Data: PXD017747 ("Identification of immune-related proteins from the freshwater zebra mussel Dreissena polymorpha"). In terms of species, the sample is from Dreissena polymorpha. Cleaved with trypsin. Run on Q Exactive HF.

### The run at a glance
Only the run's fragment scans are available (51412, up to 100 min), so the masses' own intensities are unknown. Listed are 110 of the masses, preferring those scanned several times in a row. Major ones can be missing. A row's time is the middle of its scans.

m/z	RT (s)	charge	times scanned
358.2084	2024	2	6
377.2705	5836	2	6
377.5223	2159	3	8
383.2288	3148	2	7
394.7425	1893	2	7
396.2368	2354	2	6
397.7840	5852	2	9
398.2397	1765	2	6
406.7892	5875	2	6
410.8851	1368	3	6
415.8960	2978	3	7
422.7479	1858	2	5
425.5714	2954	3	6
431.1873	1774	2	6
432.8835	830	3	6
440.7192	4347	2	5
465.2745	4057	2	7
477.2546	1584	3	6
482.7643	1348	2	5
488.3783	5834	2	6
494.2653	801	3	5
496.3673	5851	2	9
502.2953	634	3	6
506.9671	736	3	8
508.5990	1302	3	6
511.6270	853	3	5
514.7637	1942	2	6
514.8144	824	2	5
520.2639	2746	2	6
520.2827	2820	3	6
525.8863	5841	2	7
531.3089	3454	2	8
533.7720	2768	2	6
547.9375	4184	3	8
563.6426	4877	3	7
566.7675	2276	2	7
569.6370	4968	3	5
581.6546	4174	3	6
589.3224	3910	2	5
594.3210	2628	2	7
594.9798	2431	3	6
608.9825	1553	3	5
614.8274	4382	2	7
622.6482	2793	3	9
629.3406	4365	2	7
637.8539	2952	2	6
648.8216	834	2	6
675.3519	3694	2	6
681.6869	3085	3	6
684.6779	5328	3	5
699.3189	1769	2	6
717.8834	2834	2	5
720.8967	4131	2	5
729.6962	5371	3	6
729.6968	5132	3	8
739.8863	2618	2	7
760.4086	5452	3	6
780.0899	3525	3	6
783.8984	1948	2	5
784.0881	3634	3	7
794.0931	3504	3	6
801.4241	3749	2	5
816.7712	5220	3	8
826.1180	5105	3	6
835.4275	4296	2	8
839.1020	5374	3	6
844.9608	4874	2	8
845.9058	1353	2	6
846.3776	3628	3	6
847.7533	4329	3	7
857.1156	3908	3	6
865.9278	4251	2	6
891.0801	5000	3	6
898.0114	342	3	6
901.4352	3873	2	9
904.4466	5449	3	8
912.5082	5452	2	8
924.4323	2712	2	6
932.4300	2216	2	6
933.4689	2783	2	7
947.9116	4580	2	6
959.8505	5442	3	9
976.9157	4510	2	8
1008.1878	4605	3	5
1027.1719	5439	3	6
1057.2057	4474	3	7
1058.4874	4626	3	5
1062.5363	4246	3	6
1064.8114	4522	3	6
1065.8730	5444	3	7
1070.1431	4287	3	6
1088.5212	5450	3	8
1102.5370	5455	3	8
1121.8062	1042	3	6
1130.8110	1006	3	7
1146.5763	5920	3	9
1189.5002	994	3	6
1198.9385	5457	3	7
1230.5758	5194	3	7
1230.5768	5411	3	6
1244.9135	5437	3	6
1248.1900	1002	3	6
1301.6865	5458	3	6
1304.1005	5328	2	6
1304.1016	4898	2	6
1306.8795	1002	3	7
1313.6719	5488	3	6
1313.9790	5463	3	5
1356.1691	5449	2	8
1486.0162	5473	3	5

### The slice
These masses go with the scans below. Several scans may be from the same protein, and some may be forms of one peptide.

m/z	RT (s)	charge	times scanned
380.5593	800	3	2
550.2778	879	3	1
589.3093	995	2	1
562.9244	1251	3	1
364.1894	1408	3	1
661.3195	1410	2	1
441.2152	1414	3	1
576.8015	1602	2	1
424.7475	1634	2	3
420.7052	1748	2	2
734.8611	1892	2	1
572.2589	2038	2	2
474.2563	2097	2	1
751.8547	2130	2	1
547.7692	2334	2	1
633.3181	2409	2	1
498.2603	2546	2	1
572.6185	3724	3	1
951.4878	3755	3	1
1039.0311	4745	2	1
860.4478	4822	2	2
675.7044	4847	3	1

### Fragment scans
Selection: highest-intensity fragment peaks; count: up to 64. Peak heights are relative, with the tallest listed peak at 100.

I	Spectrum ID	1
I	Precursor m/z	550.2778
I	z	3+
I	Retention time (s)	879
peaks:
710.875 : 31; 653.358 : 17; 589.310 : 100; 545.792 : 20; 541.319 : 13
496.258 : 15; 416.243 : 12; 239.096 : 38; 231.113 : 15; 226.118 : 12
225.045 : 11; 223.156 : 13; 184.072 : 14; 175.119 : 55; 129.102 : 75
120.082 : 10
Hits:
1) NNDKSVC[Carbamidomethyl]TTAAVGRR | near certain
Source protein: Salivary lipocalin (DPMN_165829, A0A9D4IX11)
Explained peaks: y1 at 175.12; y8(2+) at 416.24; y9(2+) at 496.26; y10(2+) at 545.79; y11(2+) at 589.31; y12(2+) at 653.36; y13(2+) at 710.88; y5-17 at 541.32

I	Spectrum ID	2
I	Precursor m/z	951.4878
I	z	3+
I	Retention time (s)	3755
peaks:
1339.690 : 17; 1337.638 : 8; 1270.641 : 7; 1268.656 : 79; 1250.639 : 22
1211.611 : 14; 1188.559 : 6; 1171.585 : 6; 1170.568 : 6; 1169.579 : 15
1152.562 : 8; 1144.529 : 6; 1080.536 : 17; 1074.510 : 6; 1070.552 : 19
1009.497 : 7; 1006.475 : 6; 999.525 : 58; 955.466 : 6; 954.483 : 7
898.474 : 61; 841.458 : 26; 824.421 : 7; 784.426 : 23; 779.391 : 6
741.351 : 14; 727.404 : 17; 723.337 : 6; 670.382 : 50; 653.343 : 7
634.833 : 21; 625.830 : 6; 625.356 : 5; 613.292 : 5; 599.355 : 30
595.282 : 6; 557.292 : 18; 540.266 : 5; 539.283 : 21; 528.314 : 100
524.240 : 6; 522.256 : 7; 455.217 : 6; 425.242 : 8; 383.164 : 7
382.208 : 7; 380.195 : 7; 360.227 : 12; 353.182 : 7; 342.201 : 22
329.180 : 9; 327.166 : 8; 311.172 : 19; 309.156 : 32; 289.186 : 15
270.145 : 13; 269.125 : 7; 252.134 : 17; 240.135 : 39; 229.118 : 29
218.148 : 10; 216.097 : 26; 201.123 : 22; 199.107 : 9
Hits:
1) DLITNIGSSAGSAPAASAPTATGGGGAAPAAAAK | near certain
Source protein: Large ribosomal subunit protein P1 (DPMN_183119, A0A9D4DGM2)
Explained peaks: y2 at 218.15; y3 at 289.19; y4 at 360.23; y6 at 528.31; y7 at 599.36; y10 at 784.43; y11 at 841.46; y12 at 898.47; y13 at 999.53; y14 at 1070.55; y15 at 1171.59; y16 at 1268.66; y16(2+) at 634.83; y17 at 1339.69; b2 at 229.12; b3 at 342.20; b5 at 557.29; b6 at 670.38; b7 at 727.40; y11-17 at 824.42; y16-18 at 1250.64; y16-18(2+) at 625.83; b4-18 at 425.24; b5-18 at 539.28; b5-17 at 540.27; b6-17 at 653.34; b10-18 at 954.48; b10-17 at 955.47; b13-18 at 1169.58; b13-17 at 1170.57; a2 at 201.12; internal-PT at 199.11; internal-TN at 216.10; internal-APA at 240.14; internal-APT-18 at 252.13; internal-APT at 270.15; internal-APAA at 311.17; internal-SAPA at 327.17; internal-ITN at 329.18; internal-PAAAA at 382.21

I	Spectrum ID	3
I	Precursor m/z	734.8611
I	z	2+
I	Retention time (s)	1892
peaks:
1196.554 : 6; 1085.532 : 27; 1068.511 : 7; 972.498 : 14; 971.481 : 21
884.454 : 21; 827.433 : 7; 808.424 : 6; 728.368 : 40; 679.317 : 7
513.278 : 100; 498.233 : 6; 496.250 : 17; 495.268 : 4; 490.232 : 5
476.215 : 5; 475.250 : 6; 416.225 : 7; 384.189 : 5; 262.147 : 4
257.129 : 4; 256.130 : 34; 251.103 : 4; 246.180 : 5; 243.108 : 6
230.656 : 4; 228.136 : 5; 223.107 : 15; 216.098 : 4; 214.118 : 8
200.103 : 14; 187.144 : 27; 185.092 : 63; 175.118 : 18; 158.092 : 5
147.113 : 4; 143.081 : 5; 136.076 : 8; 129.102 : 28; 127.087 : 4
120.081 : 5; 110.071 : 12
Hits:
1) [Acetyl]-AAAQNSGVSQPPGSR | near certain
Source protein: Uncharacterized protein (DPMN_065357, A0A9D4CFM2)
Explained peaks: y1 at 175.12; y2 at 262.15; y4 at 416.23; y5 at 513.28; y7 at 728.37; y8 at 827.43; y9 at 884.45; y10 at 971.48; y11 at 1085.53; b2 at 185.09; b3 at 256.13; b4 at 384.19; b5 at 498.23; y1-17 at 158.09; y5-18 at 495.27; y5-17 at 496.25; y11-17 at 1068.51; y12-17 at 1196.55; a3 at 228.14; internal-AA at 143.08; internal-AQ at 200.10; internal-SQ at 216.10; internal-QN at 243.11

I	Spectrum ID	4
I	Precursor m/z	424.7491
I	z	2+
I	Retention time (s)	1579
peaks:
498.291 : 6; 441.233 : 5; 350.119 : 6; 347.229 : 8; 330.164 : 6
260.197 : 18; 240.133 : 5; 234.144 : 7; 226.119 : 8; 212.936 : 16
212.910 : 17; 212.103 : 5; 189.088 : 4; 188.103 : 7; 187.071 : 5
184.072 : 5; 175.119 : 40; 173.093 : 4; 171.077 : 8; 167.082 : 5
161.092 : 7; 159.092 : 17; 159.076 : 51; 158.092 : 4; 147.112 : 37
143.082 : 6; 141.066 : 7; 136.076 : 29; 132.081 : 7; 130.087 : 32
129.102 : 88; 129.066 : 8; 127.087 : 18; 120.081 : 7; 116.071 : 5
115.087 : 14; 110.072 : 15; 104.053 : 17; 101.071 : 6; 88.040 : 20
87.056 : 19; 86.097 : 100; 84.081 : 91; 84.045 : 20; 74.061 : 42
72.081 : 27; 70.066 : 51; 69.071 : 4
Hits: no reliable match

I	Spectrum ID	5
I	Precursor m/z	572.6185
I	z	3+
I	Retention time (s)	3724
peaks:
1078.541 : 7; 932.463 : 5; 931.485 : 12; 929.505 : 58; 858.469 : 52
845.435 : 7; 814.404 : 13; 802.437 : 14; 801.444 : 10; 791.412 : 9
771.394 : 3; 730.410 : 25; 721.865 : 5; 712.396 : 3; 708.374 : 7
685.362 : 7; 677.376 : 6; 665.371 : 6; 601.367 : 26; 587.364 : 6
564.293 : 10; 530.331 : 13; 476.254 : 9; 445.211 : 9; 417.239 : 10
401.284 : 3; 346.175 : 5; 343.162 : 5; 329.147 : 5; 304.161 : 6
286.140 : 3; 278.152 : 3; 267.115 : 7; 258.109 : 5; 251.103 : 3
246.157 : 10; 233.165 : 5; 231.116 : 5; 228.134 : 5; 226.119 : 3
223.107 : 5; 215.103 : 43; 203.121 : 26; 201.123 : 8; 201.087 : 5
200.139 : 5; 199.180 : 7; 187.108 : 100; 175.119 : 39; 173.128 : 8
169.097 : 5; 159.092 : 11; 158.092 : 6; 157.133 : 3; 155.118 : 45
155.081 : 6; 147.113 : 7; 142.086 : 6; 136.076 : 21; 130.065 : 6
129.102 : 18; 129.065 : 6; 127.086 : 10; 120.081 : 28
Hits: unknown

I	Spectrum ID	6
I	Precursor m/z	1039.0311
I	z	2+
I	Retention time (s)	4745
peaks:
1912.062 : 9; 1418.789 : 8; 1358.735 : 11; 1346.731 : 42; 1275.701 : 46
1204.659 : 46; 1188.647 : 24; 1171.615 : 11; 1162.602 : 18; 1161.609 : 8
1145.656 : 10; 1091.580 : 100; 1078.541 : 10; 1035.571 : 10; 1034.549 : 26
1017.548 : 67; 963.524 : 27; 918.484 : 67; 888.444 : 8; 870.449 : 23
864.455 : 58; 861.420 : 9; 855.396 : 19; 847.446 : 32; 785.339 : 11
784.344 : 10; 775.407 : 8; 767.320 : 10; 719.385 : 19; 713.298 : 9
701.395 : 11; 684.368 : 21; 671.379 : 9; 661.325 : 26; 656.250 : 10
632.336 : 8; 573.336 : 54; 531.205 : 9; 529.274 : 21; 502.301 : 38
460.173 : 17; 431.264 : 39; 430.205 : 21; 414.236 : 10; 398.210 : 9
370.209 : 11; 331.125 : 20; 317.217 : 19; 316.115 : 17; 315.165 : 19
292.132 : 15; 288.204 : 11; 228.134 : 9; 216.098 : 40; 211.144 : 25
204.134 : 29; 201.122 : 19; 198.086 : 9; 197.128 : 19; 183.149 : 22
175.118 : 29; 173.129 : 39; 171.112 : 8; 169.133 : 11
Hits:
1) SINTDEAAALGAVYQAANLGK | near certain
Source protein: Hypoxia up-regulated protein 1 (DPMN_127647, A0A9D4GY04)
Explained peaks: y2 at 204.13; y3 at 317.22; y4 at 431.26; y5 at 502.30; y6 at 573.34; y7 at 701.40; y8 at 864.46; y9 at 963.52; y10 at 1034.55; y11 at 1091.58; y12 at 1204.66; y13 at 1275.70; y14 at 1346.73; b2 at 201.12; b3 at 315.17; y4-17 at 414.24; y7-17 at 684.37; y10-17 at 1017.55; b4-18 at 398.21; b7-18 at 713.30; b8-18 at 784.34; b8-17 at 785.34; b9-18 at 855.40; a2 at 173.13; internal-LG at 171.11; internal-NT-18 at 198.09; internal-NT at 216.10; internal-IN at 228.13; internal-DEA at 316.12; internal-NTD at 331.13; internal-AANL at 370.21

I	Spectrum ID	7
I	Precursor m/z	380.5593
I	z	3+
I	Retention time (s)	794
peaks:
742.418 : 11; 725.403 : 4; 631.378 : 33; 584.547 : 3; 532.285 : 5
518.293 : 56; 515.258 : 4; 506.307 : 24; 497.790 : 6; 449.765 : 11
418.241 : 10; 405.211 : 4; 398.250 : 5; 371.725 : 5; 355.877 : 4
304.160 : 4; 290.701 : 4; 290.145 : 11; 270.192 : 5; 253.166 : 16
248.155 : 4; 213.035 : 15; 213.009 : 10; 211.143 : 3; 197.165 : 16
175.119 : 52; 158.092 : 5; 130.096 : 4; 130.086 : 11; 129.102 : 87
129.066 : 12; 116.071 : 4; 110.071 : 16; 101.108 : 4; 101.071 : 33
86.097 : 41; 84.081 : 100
Hits:
1) GAIRPLNKDR | near certain
Source protein: 60S ribosomal protein L32 (DPMN_000925, A0A9D4MJ77)
Explained peaks: y1 at 175.12; y2 at 290.15; y3 at 418.24; y4 at 532.29; y6 at 742.42; y7(2+) at 449.77; y8(2+) at 506.31; b2 at 129.07; b4 at 398.25; b5(2+) at 248.16; y1-17 at 158.09; y4-17 at 515.26; y8-17(2+) at 497.79; a2 at 101.07; K-17 immonium at 84.08; L/I immonium at 86.10; K immonium at 101.11

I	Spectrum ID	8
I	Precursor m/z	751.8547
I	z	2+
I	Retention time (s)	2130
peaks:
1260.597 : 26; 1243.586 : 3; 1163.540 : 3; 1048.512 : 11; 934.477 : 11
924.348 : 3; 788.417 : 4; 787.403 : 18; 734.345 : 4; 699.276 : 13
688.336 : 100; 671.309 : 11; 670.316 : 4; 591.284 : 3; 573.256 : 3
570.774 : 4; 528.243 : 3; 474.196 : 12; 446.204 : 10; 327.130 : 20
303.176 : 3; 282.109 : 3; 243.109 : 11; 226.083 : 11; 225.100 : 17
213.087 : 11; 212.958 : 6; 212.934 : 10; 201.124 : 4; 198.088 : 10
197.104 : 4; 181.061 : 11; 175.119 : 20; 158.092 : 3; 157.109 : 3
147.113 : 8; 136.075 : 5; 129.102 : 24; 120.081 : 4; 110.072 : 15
Hits:
1) QNPDNFVPSSNQR | near certain
Source protein: Protein kinase C and casein kinase substrate in neurons protein 1 (DPMN_000931, A0A9D4MJ40)
Explained peaks: y1 at 175.12; y2 at 303.18; y5 at 591.28; y6 at 688.34; y7 at 787.40; y8 at 934.48; y9 at 1048.51; y10 at 1163.54; y11 at 1260.60; b2 at 243.11; y1-18 at 157.11; y1-17 at 158.09; y6-18 at 670.32; y6-17 at 671.31; y11-17 at 1243.59; b2-18 at 225.10; b2-17 at 226.08; b6-17 at 699.28; internal-PD at 213.09; internal-NPD at 327.13; internal-PDNF at 474.20; F immonium at 120.08

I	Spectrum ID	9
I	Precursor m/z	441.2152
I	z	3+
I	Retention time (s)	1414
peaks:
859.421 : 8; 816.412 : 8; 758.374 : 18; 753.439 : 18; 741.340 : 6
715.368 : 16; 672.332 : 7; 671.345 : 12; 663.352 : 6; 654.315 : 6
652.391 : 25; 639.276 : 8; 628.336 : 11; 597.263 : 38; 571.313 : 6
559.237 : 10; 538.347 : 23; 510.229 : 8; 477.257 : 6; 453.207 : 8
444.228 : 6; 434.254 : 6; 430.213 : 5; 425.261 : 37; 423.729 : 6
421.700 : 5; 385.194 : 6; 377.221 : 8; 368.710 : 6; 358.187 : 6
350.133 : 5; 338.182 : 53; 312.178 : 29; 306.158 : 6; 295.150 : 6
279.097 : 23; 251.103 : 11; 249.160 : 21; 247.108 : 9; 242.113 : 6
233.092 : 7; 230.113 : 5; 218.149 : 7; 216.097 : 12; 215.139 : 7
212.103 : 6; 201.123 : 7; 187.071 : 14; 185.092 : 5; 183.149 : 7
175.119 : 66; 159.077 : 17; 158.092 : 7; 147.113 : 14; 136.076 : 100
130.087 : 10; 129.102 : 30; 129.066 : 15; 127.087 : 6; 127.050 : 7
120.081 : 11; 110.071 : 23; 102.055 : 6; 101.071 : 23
Hits: unknown

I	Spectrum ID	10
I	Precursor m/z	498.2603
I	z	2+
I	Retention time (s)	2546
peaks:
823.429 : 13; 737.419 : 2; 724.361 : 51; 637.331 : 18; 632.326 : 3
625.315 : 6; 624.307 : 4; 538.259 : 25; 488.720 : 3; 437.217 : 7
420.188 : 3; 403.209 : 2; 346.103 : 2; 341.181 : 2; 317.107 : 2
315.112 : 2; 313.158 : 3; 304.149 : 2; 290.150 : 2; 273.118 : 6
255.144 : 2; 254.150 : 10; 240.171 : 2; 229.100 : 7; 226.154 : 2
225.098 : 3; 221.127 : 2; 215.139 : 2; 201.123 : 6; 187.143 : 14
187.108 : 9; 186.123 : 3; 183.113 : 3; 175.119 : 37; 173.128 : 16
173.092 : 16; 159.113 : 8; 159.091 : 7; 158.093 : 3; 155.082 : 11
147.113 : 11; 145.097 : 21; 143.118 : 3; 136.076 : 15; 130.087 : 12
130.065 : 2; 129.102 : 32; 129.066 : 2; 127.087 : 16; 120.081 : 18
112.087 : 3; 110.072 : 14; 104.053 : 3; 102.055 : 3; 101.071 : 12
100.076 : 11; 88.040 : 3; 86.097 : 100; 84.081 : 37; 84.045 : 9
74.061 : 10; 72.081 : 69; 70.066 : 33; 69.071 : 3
Hits:
1) ATVSVTFDR | near certain
Source protein: Endoglucanase (DPMN_065642, A0A9D3YWV0)
Explained peaks: y1 at 175.12; y3 at 437.22; y4 at 538.26; y5 at 637.33; y6 at 724.36; y7 at 823.43; b2 at 173.09; y1-17 at 158.09; y2-17 at 273.12; y3-17 at 420.19; y7-18(2+) at 403.21; b2-18 at 155.08; b3-18 at 254.15; b4-18 at 341.18; a2 at 145.10; internal-VS-28 at 159.11; internal-TV-28 at 173.13; internal-TV-18 at 183.11; internal-VS at 187.11; internal-TV at 201.12; V immonium at 72.08; T immonium at 74.06; D immonium at 88.04; R-17 immonium at 112.09; F immonium at 120.08

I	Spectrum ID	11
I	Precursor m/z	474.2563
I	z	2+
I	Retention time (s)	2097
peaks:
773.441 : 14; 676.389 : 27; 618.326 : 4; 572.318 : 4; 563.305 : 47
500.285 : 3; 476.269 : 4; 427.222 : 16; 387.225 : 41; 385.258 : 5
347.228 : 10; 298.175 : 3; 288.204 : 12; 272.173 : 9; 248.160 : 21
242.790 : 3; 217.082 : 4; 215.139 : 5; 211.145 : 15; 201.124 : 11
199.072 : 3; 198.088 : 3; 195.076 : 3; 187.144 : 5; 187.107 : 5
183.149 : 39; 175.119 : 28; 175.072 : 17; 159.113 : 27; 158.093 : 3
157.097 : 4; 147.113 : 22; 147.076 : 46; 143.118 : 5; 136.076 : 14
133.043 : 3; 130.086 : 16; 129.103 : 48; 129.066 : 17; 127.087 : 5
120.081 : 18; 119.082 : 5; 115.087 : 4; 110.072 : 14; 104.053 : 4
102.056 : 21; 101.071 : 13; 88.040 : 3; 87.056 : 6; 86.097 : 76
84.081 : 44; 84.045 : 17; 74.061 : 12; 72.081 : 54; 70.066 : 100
Hits:
1) SSPLSEVTK | near certain
Source protein: Uncharacterized protein (DPMN_065357, A0A9D4CFM2)
Explained peaks: y1 at 147.11; y2 at 248.16; y3 at 347.23; y4 at 476.27; y5 at 563.31; y6 at 676.39; y7 at 773.44; y7(2+) at 387.23; b2 at 175.07; y1-18 at 129.10; y1-17 at 130.09; a2 at 147.08; internal-PL-28 at 183.15; internal-SE-18 at 199.07; internal-LS at 201.12; internal-PL at 211.15; internal-SE at 217.08; internal-SPL at 298.18; internal-PLSE at 427.22; P immonium at 70.07; V immonium at 72.08; T immonium at 74.06; E-18 immonium at 84.05; K-17 immonium at 84.08; L/I immonium at 86.10; E immonium at 102.06

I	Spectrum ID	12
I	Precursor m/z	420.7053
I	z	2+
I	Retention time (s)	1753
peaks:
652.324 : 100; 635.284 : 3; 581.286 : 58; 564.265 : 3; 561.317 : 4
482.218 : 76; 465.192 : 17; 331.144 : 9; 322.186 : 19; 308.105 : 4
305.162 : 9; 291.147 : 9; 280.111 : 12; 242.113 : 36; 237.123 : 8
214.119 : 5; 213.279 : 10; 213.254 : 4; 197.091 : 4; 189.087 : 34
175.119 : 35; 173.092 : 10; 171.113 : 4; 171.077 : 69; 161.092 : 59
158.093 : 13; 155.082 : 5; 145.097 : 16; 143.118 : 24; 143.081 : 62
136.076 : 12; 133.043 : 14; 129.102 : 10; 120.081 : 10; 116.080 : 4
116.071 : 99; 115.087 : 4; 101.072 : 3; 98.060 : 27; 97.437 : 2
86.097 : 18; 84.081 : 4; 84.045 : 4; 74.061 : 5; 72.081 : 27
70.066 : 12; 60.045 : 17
Hits:
1) STAVC[Carbamidomethyl]FR | near certain
Source protein: Salivary lipocalin (DPMN_165829, A0A9D4IX11)
Explained peaks: y1 at 175.12; y2 at 322.19; y3 at 482.22; y4 at 581.29; y4(2+) at 291.15; y5 at 652.32; b2 at 189.09; y1-17 at 158.09; y2-17 at 305.16; y3-17 at 465.19; y4-17 at 564.27; b2-18 at 171.08; b3-18 at 242.11; a1 at 60.05; a2 at 161.09; internal-AV-28 at 143.12; internal-TA-28 at 145.10; internal-TA-18 at 155.08; internal-AV at 171.11; internal-TA at 173.09; internal-C[Carbamidomethyl]F-28 at 280.11; internal-C[Carbamidomethyl]F at 308.11; internal-AVC[Carbamidomethyl] at 331.14; V immonium at 72.08; T immonium at 74.06; F immonium at 120.08; C(cam) immonium at 133.04

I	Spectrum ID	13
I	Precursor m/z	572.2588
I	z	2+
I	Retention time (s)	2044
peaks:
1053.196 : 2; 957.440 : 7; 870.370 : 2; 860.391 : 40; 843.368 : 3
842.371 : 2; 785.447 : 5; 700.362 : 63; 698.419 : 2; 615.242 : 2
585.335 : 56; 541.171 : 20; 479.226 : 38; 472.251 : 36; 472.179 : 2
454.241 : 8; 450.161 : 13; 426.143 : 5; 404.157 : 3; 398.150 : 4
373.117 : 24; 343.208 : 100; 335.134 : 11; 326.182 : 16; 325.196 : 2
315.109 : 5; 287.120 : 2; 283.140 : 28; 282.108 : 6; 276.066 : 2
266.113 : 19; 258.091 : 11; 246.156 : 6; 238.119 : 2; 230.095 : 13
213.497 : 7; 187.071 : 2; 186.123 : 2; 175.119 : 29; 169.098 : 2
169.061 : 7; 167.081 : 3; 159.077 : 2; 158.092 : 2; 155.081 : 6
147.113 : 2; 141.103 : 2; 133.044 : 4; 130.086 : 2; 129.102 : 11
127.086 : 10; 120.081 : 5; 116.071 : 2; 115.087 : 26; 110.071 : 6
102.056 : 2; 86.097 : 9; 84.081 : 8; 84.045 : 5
Hits:
1) EGPC[Carbamidomethyl]DLEPAR | near certain
Source protein: Salivary lipocalin (DPMN_165829, A0A9D4IX11)
Explained peaks: y1 at 175.12; y2 at 246.16; y3 at 343.21; y4 at 472.25; y5 at 585.34; y6 at 700.36; y7 at 860.39; y8 at 957.44; y8(2+) at 479.23; b2 at 187.07; y1-17 at 158.09; y3-18 at 325.20; y3-17 at 326.18; y4-18 at 454.24; y7-17 at 843.37; b2-18 at 169.06; b3-18 at 266.11; b4-18 at 426.14; b5-18 at 541.17; a1 at 102.06; a2 at 159.08; internal-GP-28 at 127.09; internal-PA-28 at 141.10; internal-GP at 155.08; internal-PA at 169.10; internal-PC[Carbamidomethyl]-28 at 230.10; internal-PC[Carbamidomethyl] at 258.09; internal-C[Carbamidomethyl]D at 276.07; internal-GPC[Carbamidomethyl] at 315.11; internal-PC[Carbamidomethyl]D at 373.12; internal-PC[Carbamidomethyl]DLE at 615.24; E-18 immonium at 84.05; L/I immonium at 86.10; C(cam) immonium at 133.04

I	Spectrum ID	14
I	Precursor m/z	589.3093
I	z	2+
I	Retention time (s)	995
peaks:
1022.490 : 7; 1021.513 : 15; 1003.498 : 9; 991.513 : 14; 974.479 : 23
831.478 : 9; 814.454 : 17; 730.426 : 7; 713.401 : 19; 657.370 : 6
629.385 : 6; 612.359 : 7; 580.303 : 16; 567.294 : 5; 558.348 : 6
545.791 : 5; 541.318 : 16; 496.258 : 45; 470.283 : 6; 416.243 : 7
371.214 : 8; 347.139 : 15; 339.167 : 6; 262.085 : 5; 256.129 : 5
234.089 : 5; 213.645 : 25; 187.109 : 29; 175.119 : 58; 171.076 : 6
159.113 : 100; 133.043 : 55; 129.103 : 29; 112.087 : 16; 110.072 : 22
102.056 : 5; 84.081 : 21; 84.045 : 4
Relative to scan 1, the neutral mass is about 471.21 Da lighter. Recurring here: that scan's y1, y8(2+), y9(2+) and y10(2+).
Hits:
1) SVC[Carbamidomethyl]TTAAVGRR | near certain
Source protein: Salivary lipocalin (DPMN_165829, A0A9D4IX11)
Explained peaks: y1 at 175.12; y5 at 558.35; y6 at 629.39; y7 at 730.43; y8 at 831.48; y8(2+) at 416.24; y9 at 991.51; y9(2+) at 496.26; y10(2+) at 545.79; b2 at 187.11; b3 at 347.14; b10 at 1003.50; y3-17 at 371.21; y4-17 at 470.28; y5-17 at 541.32; y6-17 at 612.36; y7-17 at 713.40; y8-17 at 814.45; y9-17 at 974.48; a2 at 159.11; precursor-18(2+) at 580.30; internal-C[Carbamidomethyl]T-28 at 234.09; internal-C[Carbamidomethyl]T at 262.09; R-17 immonium at 112.09; C(cam) immonium at 133.04

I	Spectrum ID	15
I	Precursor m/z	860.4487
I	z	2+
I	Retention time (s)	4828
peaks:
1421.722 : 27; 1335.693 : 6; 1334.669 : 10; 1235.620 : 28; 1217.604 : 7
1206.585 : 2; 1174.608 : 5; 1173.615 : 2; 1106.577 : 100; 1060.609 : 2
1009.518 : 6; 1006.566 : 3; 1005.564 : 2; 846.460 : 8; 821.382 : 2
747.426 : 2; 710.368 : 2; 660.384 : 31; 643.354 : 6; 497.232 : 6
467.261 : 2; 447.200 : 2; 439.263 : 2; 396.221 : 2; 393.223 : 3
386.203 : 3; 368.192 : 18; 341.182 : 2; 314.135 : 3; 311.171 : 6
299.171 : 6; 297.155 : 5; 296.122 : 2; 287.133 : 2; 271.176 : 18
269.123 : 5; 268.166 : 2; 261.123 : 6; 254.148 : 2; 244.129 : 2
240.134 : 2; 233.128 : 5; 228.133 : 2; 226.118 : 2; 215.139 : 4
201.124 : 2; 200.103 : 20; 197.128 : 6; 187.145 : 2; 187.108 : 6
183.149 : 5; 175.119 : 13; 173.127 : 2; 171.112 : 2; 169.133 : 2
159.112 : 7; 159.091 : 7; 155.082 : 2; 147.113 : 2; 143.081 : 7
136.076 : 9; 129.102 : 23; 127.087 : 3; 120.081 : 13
Hits:
1) AAGVSVEPYWPGLFAR | near certain
Source protein: Large ribosomal subunit protein P1 (DPMN_183119, A0A9D4DGM2)
Explained peaks: y1 at 175.12; y3 at 393.22; y6 at 660.38; y7 at 846.46; y8 at 1009.52; y9 at 1106.58; y10 at 1235.62; y12 at 1421.72; b2 at 143.08; b3 at 200.10; b4 at 299.17; b5 at 386.20; y6-17 at 643.35; y10-18 at 1217.60; b5-18 at 368.19; b6-18 at 467.26; a4 at 271.18; internal-PG-28 at 127.09; internal-PG at 155.08; internal-VS-28 at 159.11; internal-GL at 171.11; internal-VS at 187.11; internal-GVS-18 at 226.12; internal-AGV at 228.13; internal-PY-28 at 233.13; internal-GVS at 244.13; internal-PY at 261.12; internal-PGL at 268.17; internal-PYW at 447.20; F immonium at 120.08; Y immonium at 136.08; W immonium at 159.09

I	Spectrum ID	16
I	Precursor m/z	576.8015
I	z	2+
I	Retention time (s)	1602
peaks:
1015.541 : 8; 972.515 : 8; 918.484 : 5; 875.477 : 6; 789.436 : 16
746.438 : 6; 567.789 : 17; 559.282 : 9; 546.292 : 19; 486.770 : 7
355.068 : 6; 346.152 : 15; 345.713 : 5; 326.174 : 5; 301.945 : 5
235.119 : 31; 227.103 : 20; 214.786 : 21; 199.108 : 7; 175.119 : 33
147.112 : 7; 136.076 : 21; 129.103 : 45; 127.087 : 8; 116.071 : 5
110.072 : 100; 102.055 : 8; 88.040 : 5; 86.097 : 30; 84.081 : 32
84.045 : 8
Hits:
1) HPEM[Oxidation]PRKNK | very likely
Source protein: Uncharacterized protein (DPMN_018359, A0A9D4ND23)
Explained peaks: y1 at 147.11; y6 at 789.44; y7 at 918.48; y8 at 1015.54; b2 at 235.12; y1-18 at 129.10; b3-18 at 346.15; precursor-18(2+) at 567.79; E-18 immonium at 84.05; K-17 immonium at 84.08; E immonium at 102.06; H immonium at 110.07

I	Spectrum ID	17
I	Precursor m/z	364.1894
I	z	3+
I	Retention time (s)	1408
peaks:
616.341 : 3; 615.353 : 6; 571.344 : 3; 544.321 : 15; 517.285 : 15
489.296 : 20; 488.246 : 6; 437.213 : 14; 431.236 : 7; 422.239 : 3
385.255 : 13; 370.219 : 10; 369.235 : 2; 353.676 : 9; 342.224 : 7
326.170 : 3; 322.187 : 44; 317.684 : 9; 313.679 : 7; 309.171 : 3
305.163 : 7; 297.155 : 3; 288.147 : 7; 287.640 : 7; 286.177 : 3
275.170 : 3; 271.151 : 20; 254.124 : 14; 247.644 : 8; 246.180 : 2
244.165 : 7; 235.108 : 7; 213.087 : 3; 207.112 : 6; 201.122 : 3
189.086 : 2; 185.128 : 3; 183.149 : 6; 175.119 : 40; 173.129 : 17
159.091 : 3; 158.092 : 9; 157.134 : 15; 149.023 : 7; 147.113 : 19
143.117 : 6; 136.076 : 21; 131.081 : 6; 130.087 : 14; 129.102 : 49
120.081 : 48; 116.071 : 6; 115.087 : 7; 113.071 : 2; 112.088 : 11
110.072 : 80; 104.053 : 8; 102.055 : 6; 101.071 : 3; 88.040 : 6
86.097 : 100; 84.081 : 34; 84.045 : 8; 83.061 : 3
Hits:
1) NRVFHDFR | near certain
Source protein: RNA helicase (DPMN_150876, A0A9D4J6E5)
Explained peaks: y1 at 175.12; y2 at 322.19; y3 at 437.21; y4(2+) at 287.64; b2 at 271.15; b3 at 370.22; b4 at 517.29; y1-17 at 158.09; y2-17 at 305.16; b2-17 at 254.12; a3 at 342.22; a4 at 489.30; D immonium at 88.04; H immonium at 110.07; R-17 immonium at 112.09; F immonium at 120.08

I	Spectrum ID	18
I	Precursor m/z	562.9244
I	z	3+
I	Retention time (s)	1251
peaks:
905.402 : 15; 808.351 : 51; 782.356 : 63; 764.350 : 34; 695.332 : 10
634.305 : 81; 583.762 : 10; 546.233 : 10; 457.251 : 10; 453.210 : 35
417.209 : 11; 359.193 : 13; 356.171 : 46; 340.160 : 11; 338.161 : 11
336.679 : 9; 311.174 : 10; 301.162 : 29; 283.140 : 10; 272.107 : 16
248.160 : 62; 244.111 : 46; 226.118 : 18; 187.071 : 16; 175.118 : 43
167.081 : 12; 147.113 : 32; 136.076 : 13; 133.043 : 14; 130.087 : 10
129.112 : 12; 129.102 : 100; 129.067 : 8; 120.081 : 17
Hits: not identified

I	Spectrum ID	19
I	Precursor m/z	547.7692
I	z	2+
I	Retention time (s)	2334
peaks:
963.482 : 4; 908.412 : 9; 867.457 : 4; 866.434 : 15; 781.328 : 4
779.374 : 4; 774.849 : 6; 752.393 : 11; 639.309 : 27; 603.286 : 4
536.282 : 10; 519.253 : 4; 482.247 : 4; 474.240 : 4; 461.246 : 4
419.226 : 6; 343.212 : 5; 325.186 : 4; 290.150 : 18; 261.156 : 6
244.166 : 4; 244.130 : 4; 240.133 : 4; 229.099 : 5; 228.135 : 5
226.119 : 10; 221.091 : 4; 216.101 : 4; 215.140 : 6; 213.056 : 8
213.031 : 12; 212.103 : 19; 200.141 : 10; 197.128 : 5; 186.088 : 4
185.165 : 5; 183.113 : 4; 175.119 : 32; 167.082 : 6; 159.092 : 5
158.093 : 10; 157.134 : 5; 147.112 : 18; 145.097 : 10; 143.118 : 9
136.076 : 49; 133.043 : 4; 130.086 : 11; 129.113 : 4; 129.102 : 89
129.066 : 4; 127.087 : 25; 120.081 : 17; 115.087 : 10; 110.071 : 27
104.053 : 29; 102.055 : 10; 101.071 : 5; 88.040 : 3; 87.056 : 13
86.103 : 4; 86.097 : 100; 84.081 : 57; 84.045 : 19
Hits:
1) MPNIGYGTNK | near certain
Source protein: 60S ribosomal protein L32 (DPMN_000925, A0A9D4MJ77)
Explained peaks: y1 at 147.11; y2 at 261.16; y4 at 419.23; y6 at 639.31; y7 at 752.39; y8 at 866.43; y9 at 963.48; y9(2+) at 482.25; b2 at 229.10; y1-18 at 129.10; y1-17 at 130.09; y2-17 at 244.13; internal-PNI at 325.19; K-17 immonium at 84.08; L/I immonium at 86.10; N immonium at 87.06; M immonium at 104.05; Y immonium at 136.08

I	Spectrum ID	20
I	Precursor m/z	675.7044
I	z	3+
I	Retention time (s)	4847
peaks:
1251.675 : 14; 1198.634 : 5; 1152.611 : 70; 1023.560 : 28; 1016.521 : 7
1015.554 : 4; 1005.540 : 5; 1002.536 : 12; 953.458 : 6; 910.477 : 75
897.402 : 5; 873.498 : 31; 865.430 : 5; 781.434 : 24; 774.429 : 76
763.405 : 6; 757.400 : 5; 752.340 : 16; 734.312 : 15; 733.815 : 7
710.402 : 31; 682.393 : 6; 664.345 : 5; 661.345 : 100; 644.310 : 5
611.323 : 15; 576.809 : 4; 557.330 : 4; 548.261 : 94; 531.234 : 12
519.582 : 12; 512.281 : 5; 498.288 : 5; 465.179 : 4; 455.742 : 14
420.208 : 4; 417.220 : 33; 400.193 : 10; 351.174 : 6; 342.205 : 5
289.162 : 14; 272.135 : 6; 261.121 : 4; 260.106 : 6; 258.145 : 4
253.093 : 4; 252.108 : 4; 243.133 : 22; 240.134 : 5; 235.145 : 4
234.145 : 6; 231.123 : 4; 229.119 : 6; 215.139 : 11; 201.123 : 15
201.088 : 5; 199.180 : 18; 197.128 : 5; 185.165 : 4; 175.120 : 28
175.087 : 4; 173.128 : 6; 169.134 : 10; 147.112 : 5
Hits:
1) FLVHNVAELEVLLMQNR | near certain
Source protein: 60S ribosomal protein L32 (DPMN_000925, A0A9D4MJ77)
Explained peaks: y1 at 175.12; y2 at 289.16; y3 at 417.22; y4 at 548.26; y5 at 661.35; y6 at 774.43; y7 at 873.50; y8 at 1002.54; b5 at 611.32; b6 at 710.40; b7 at 781.43; b8 at 910.48; b8(2+) at 455.74; b9 at 1023.56; b9(2+) at 512.28; b10 at 1152.61; b10(2+) at 576.81; b11 at 1251.68; y2-17 at 272.14; y3-17 at 400.19; y4-17 at 531.23; y6-17 at 757.40; internal-AE at 201.09; internal-EV-28 at 201.12; internal-EL-28 at 215.14; internal-EV at 229.12; internal-EL at 243.13; internal-HN at 252.11; internal-MQ at 260.11; internal-LEV at 342.21

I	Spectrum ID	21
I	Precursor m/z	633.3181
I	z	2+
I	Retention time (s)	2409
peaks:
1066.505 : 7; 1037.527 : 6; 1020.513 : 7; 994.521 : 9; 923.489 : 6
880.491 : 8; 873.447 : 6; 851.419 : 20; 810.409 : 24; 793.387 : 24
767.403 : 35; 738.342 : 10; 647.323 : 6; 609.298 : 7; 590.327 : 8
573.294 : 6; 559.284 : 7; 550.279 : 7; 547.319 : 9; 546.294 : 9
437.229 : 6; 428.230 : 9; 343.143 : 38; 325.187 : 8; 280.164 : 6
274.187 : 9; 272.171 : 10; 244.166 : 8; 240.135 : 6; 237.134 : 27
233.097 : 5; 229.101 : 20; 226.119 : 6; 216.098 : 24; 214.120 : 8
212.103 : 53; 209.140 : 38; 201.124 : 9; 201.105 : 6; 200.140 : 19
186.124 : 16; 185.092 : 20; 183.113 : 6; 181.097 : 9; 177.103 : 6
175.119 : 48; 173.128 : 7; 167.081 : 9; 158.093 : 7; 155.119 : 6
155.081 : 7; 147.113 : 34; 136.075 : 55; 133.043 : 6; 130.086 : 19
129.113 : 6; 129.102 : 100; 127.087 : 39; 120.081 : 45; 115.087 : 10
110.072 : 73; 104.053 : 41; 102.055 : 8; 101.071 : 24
Relative to scan 19, this peptide measures about 171.10 Da heavier. Shared peaks include that scan's b2 and y1. Shifted by that mass: that scan's y4 to 590.33 (y5 here), y6 to 810.41 (y7 here), y7 to 923.49 (y8 here), y8 to 1037.53 (y9 here).
Hits:
1) MPNIGYGTNK[Carbamyl]K | very likely
Source protein: 60S ribosomal protein L32 (DPMN_000925, A0A9D4MJ77)
Explained peaks: y1 at 147.11; y5 at 590.33; y7 at 810.41; y8 at 923.49; y9 at 1037.53; b2 at 229.10; b3 at 343.14; y1-18 at 129.10; y1-17 at 130.09; y5-17 at 573.29; y7-17 at 793.39; y9-17 at 1020.51; y10-17(2+) at 559.28; a2 at 201.11; internal-PNI at 325.19; M immonium at 104.05; Y immonium at 136.08

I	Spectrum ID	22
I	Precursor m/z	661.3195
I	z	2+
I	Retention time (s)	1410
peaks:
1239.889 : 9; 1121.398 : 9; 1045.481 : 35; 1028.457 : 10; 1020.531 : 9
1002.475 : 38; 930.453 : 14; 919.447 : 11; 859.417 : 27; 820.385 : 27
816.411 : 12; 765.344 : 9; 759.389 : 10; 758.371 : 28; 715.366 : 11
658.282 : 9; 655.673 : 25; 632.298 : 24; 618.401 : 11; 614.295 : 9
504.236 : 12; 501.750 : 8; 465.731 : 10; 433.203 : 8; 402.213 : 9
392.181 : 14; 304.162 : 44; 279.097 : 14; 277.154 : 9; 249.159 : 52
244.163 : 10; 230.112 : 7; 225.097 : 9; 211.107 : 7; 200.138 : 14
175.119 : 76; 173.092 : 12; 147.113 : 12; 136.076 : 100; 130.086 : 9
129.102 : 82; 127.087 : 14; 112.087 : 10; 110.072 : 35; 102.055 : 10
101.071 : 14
Hits:
1) IYDATSGHK[Carbamyl]MR | very likely
Source protein: Salivary lipocalin (DPMN_165829, A0A9D4IX11)
Explained peaks: y1 at 175.12; y6 at 758.37; y7 at 859.42; y8 at 930.45; y8(2+) at 465.73; y9 at 1045.48; b2 at 277.15; b3 at 392.18; y9-17 at 1028.46; a2 at 249.16; internal-AT at 173.09; internal-YD at 279.10; H immonium at 110.07; R-17 immonium at 112.09; Y immonium at 136.08

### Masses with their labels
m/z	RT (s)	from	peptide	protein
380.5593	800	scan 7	GAIRPLNKDR	60S ribosomal protein L32 (A0A9D4MJ77)
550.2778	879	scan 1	NNDKSVC[Carbamidomethyl]TTAAVGRR	Salivary lipocalin (A0A9D4IX11)
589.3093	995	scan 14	SVC[Carbamidomethyl]TTAAVGRR	Salivary lipocalin (A0A9D4IX11)
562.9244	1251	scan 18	unassigned	-
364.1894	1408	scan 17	NRVFHDFR	RNA helicase (A0A9D4J6E5)
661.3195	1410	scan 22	IYDATSGHK[Carbamyl]MR	Salivary lipocalin (A0A9D4IX11)
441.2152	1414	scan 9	unassigned	-
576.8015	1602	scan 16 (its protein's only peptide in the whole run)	HPEM[Oxidation]PRKNK	Uncharacterized protein (A0A9D4ND23) (rests on one peptide)
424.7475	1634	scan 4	unassigned	-
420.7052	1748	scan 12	STAVC[Carbamidomethyl]FR	Salivary lipocalin (A0A9D4IX11)
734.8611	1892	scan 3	[Acetyl]-AAAQNSGVSQPPGSR	Uncharacterized protein (A0A9D4CFM2)
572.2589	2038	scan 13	EGPC[Carbamidomethyl]DLEPAR	Salivary lipocalin (A0A9D4IX11)
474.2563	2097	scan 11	SSPLSEVTK	Uncharacterized protein (A0A9D4CFM2)
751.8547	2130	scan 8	QNPDNFVPSSNQR	Protein kinase C and casein kinase substrate in neurons protein 1 (A0A9D4MJ40)
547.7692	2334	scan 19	MPNIGYGTNK	60S ribosomal protein L32 (A0A9D4MJ77)
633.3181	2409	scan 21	MPNIGYGTNK[Carbamyl]K	60S ribosomal protein L32 (A0A9D4MJ77)
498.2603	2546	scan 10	ATVSVTFDR	Endoglucanase (A0A9D3YWV0)
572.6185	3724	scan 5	unassigned	-
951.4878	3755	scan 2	DLITNIGSSAGSAPAASAPTATGGGGAAPAAAAK	Large ribosomal subunit protein P1 (A0A9D4DGM2)
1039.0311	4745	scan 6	SINTDEAAALGAVYQAANLGK	Hypoxia up-regulated protein 1 (A0A9D4GY04)
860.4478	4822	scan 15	AAGVSVEPYWPGLFAR	Large ribosomal subunit protein P1 (A0A9D4DGM2)
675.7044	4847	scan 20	FLVHNVAELEVLLMQNR	60S ribosomal protein L32 (A0A9D4MJ77)

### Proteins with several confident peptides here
- Scans 1, 12, 13, 14 and 22: 5 peptides of Salivary lipocalin (DPMN_165829, A0A9D4IX11). These scans cover residues 20-29, 72-78, 88-98 and 106-120 of its 152 residues.
- Scans 2 and 15: 2 peptides of Large ribosomal subunit protein P1 (DPMN_183119, A0A9D4DGM2). These scans cover residues 34-49 and 58-91 of its 116 residues.
- Scans 3 and 11: 2 peptides of Uncharacterized protein (DPMN_065357, A0A9D4CFM2). These scans cover residues 2-16 and 63-71 of its 171 residues.
- Scans 7, 19, 20 and 21: 4 peptides of 60S ribosomal protein L32 (DPMN_000925, A0A9D4MJ77). These scans cover residues 2-11, 55-65 and 77-93 of its 135 residues.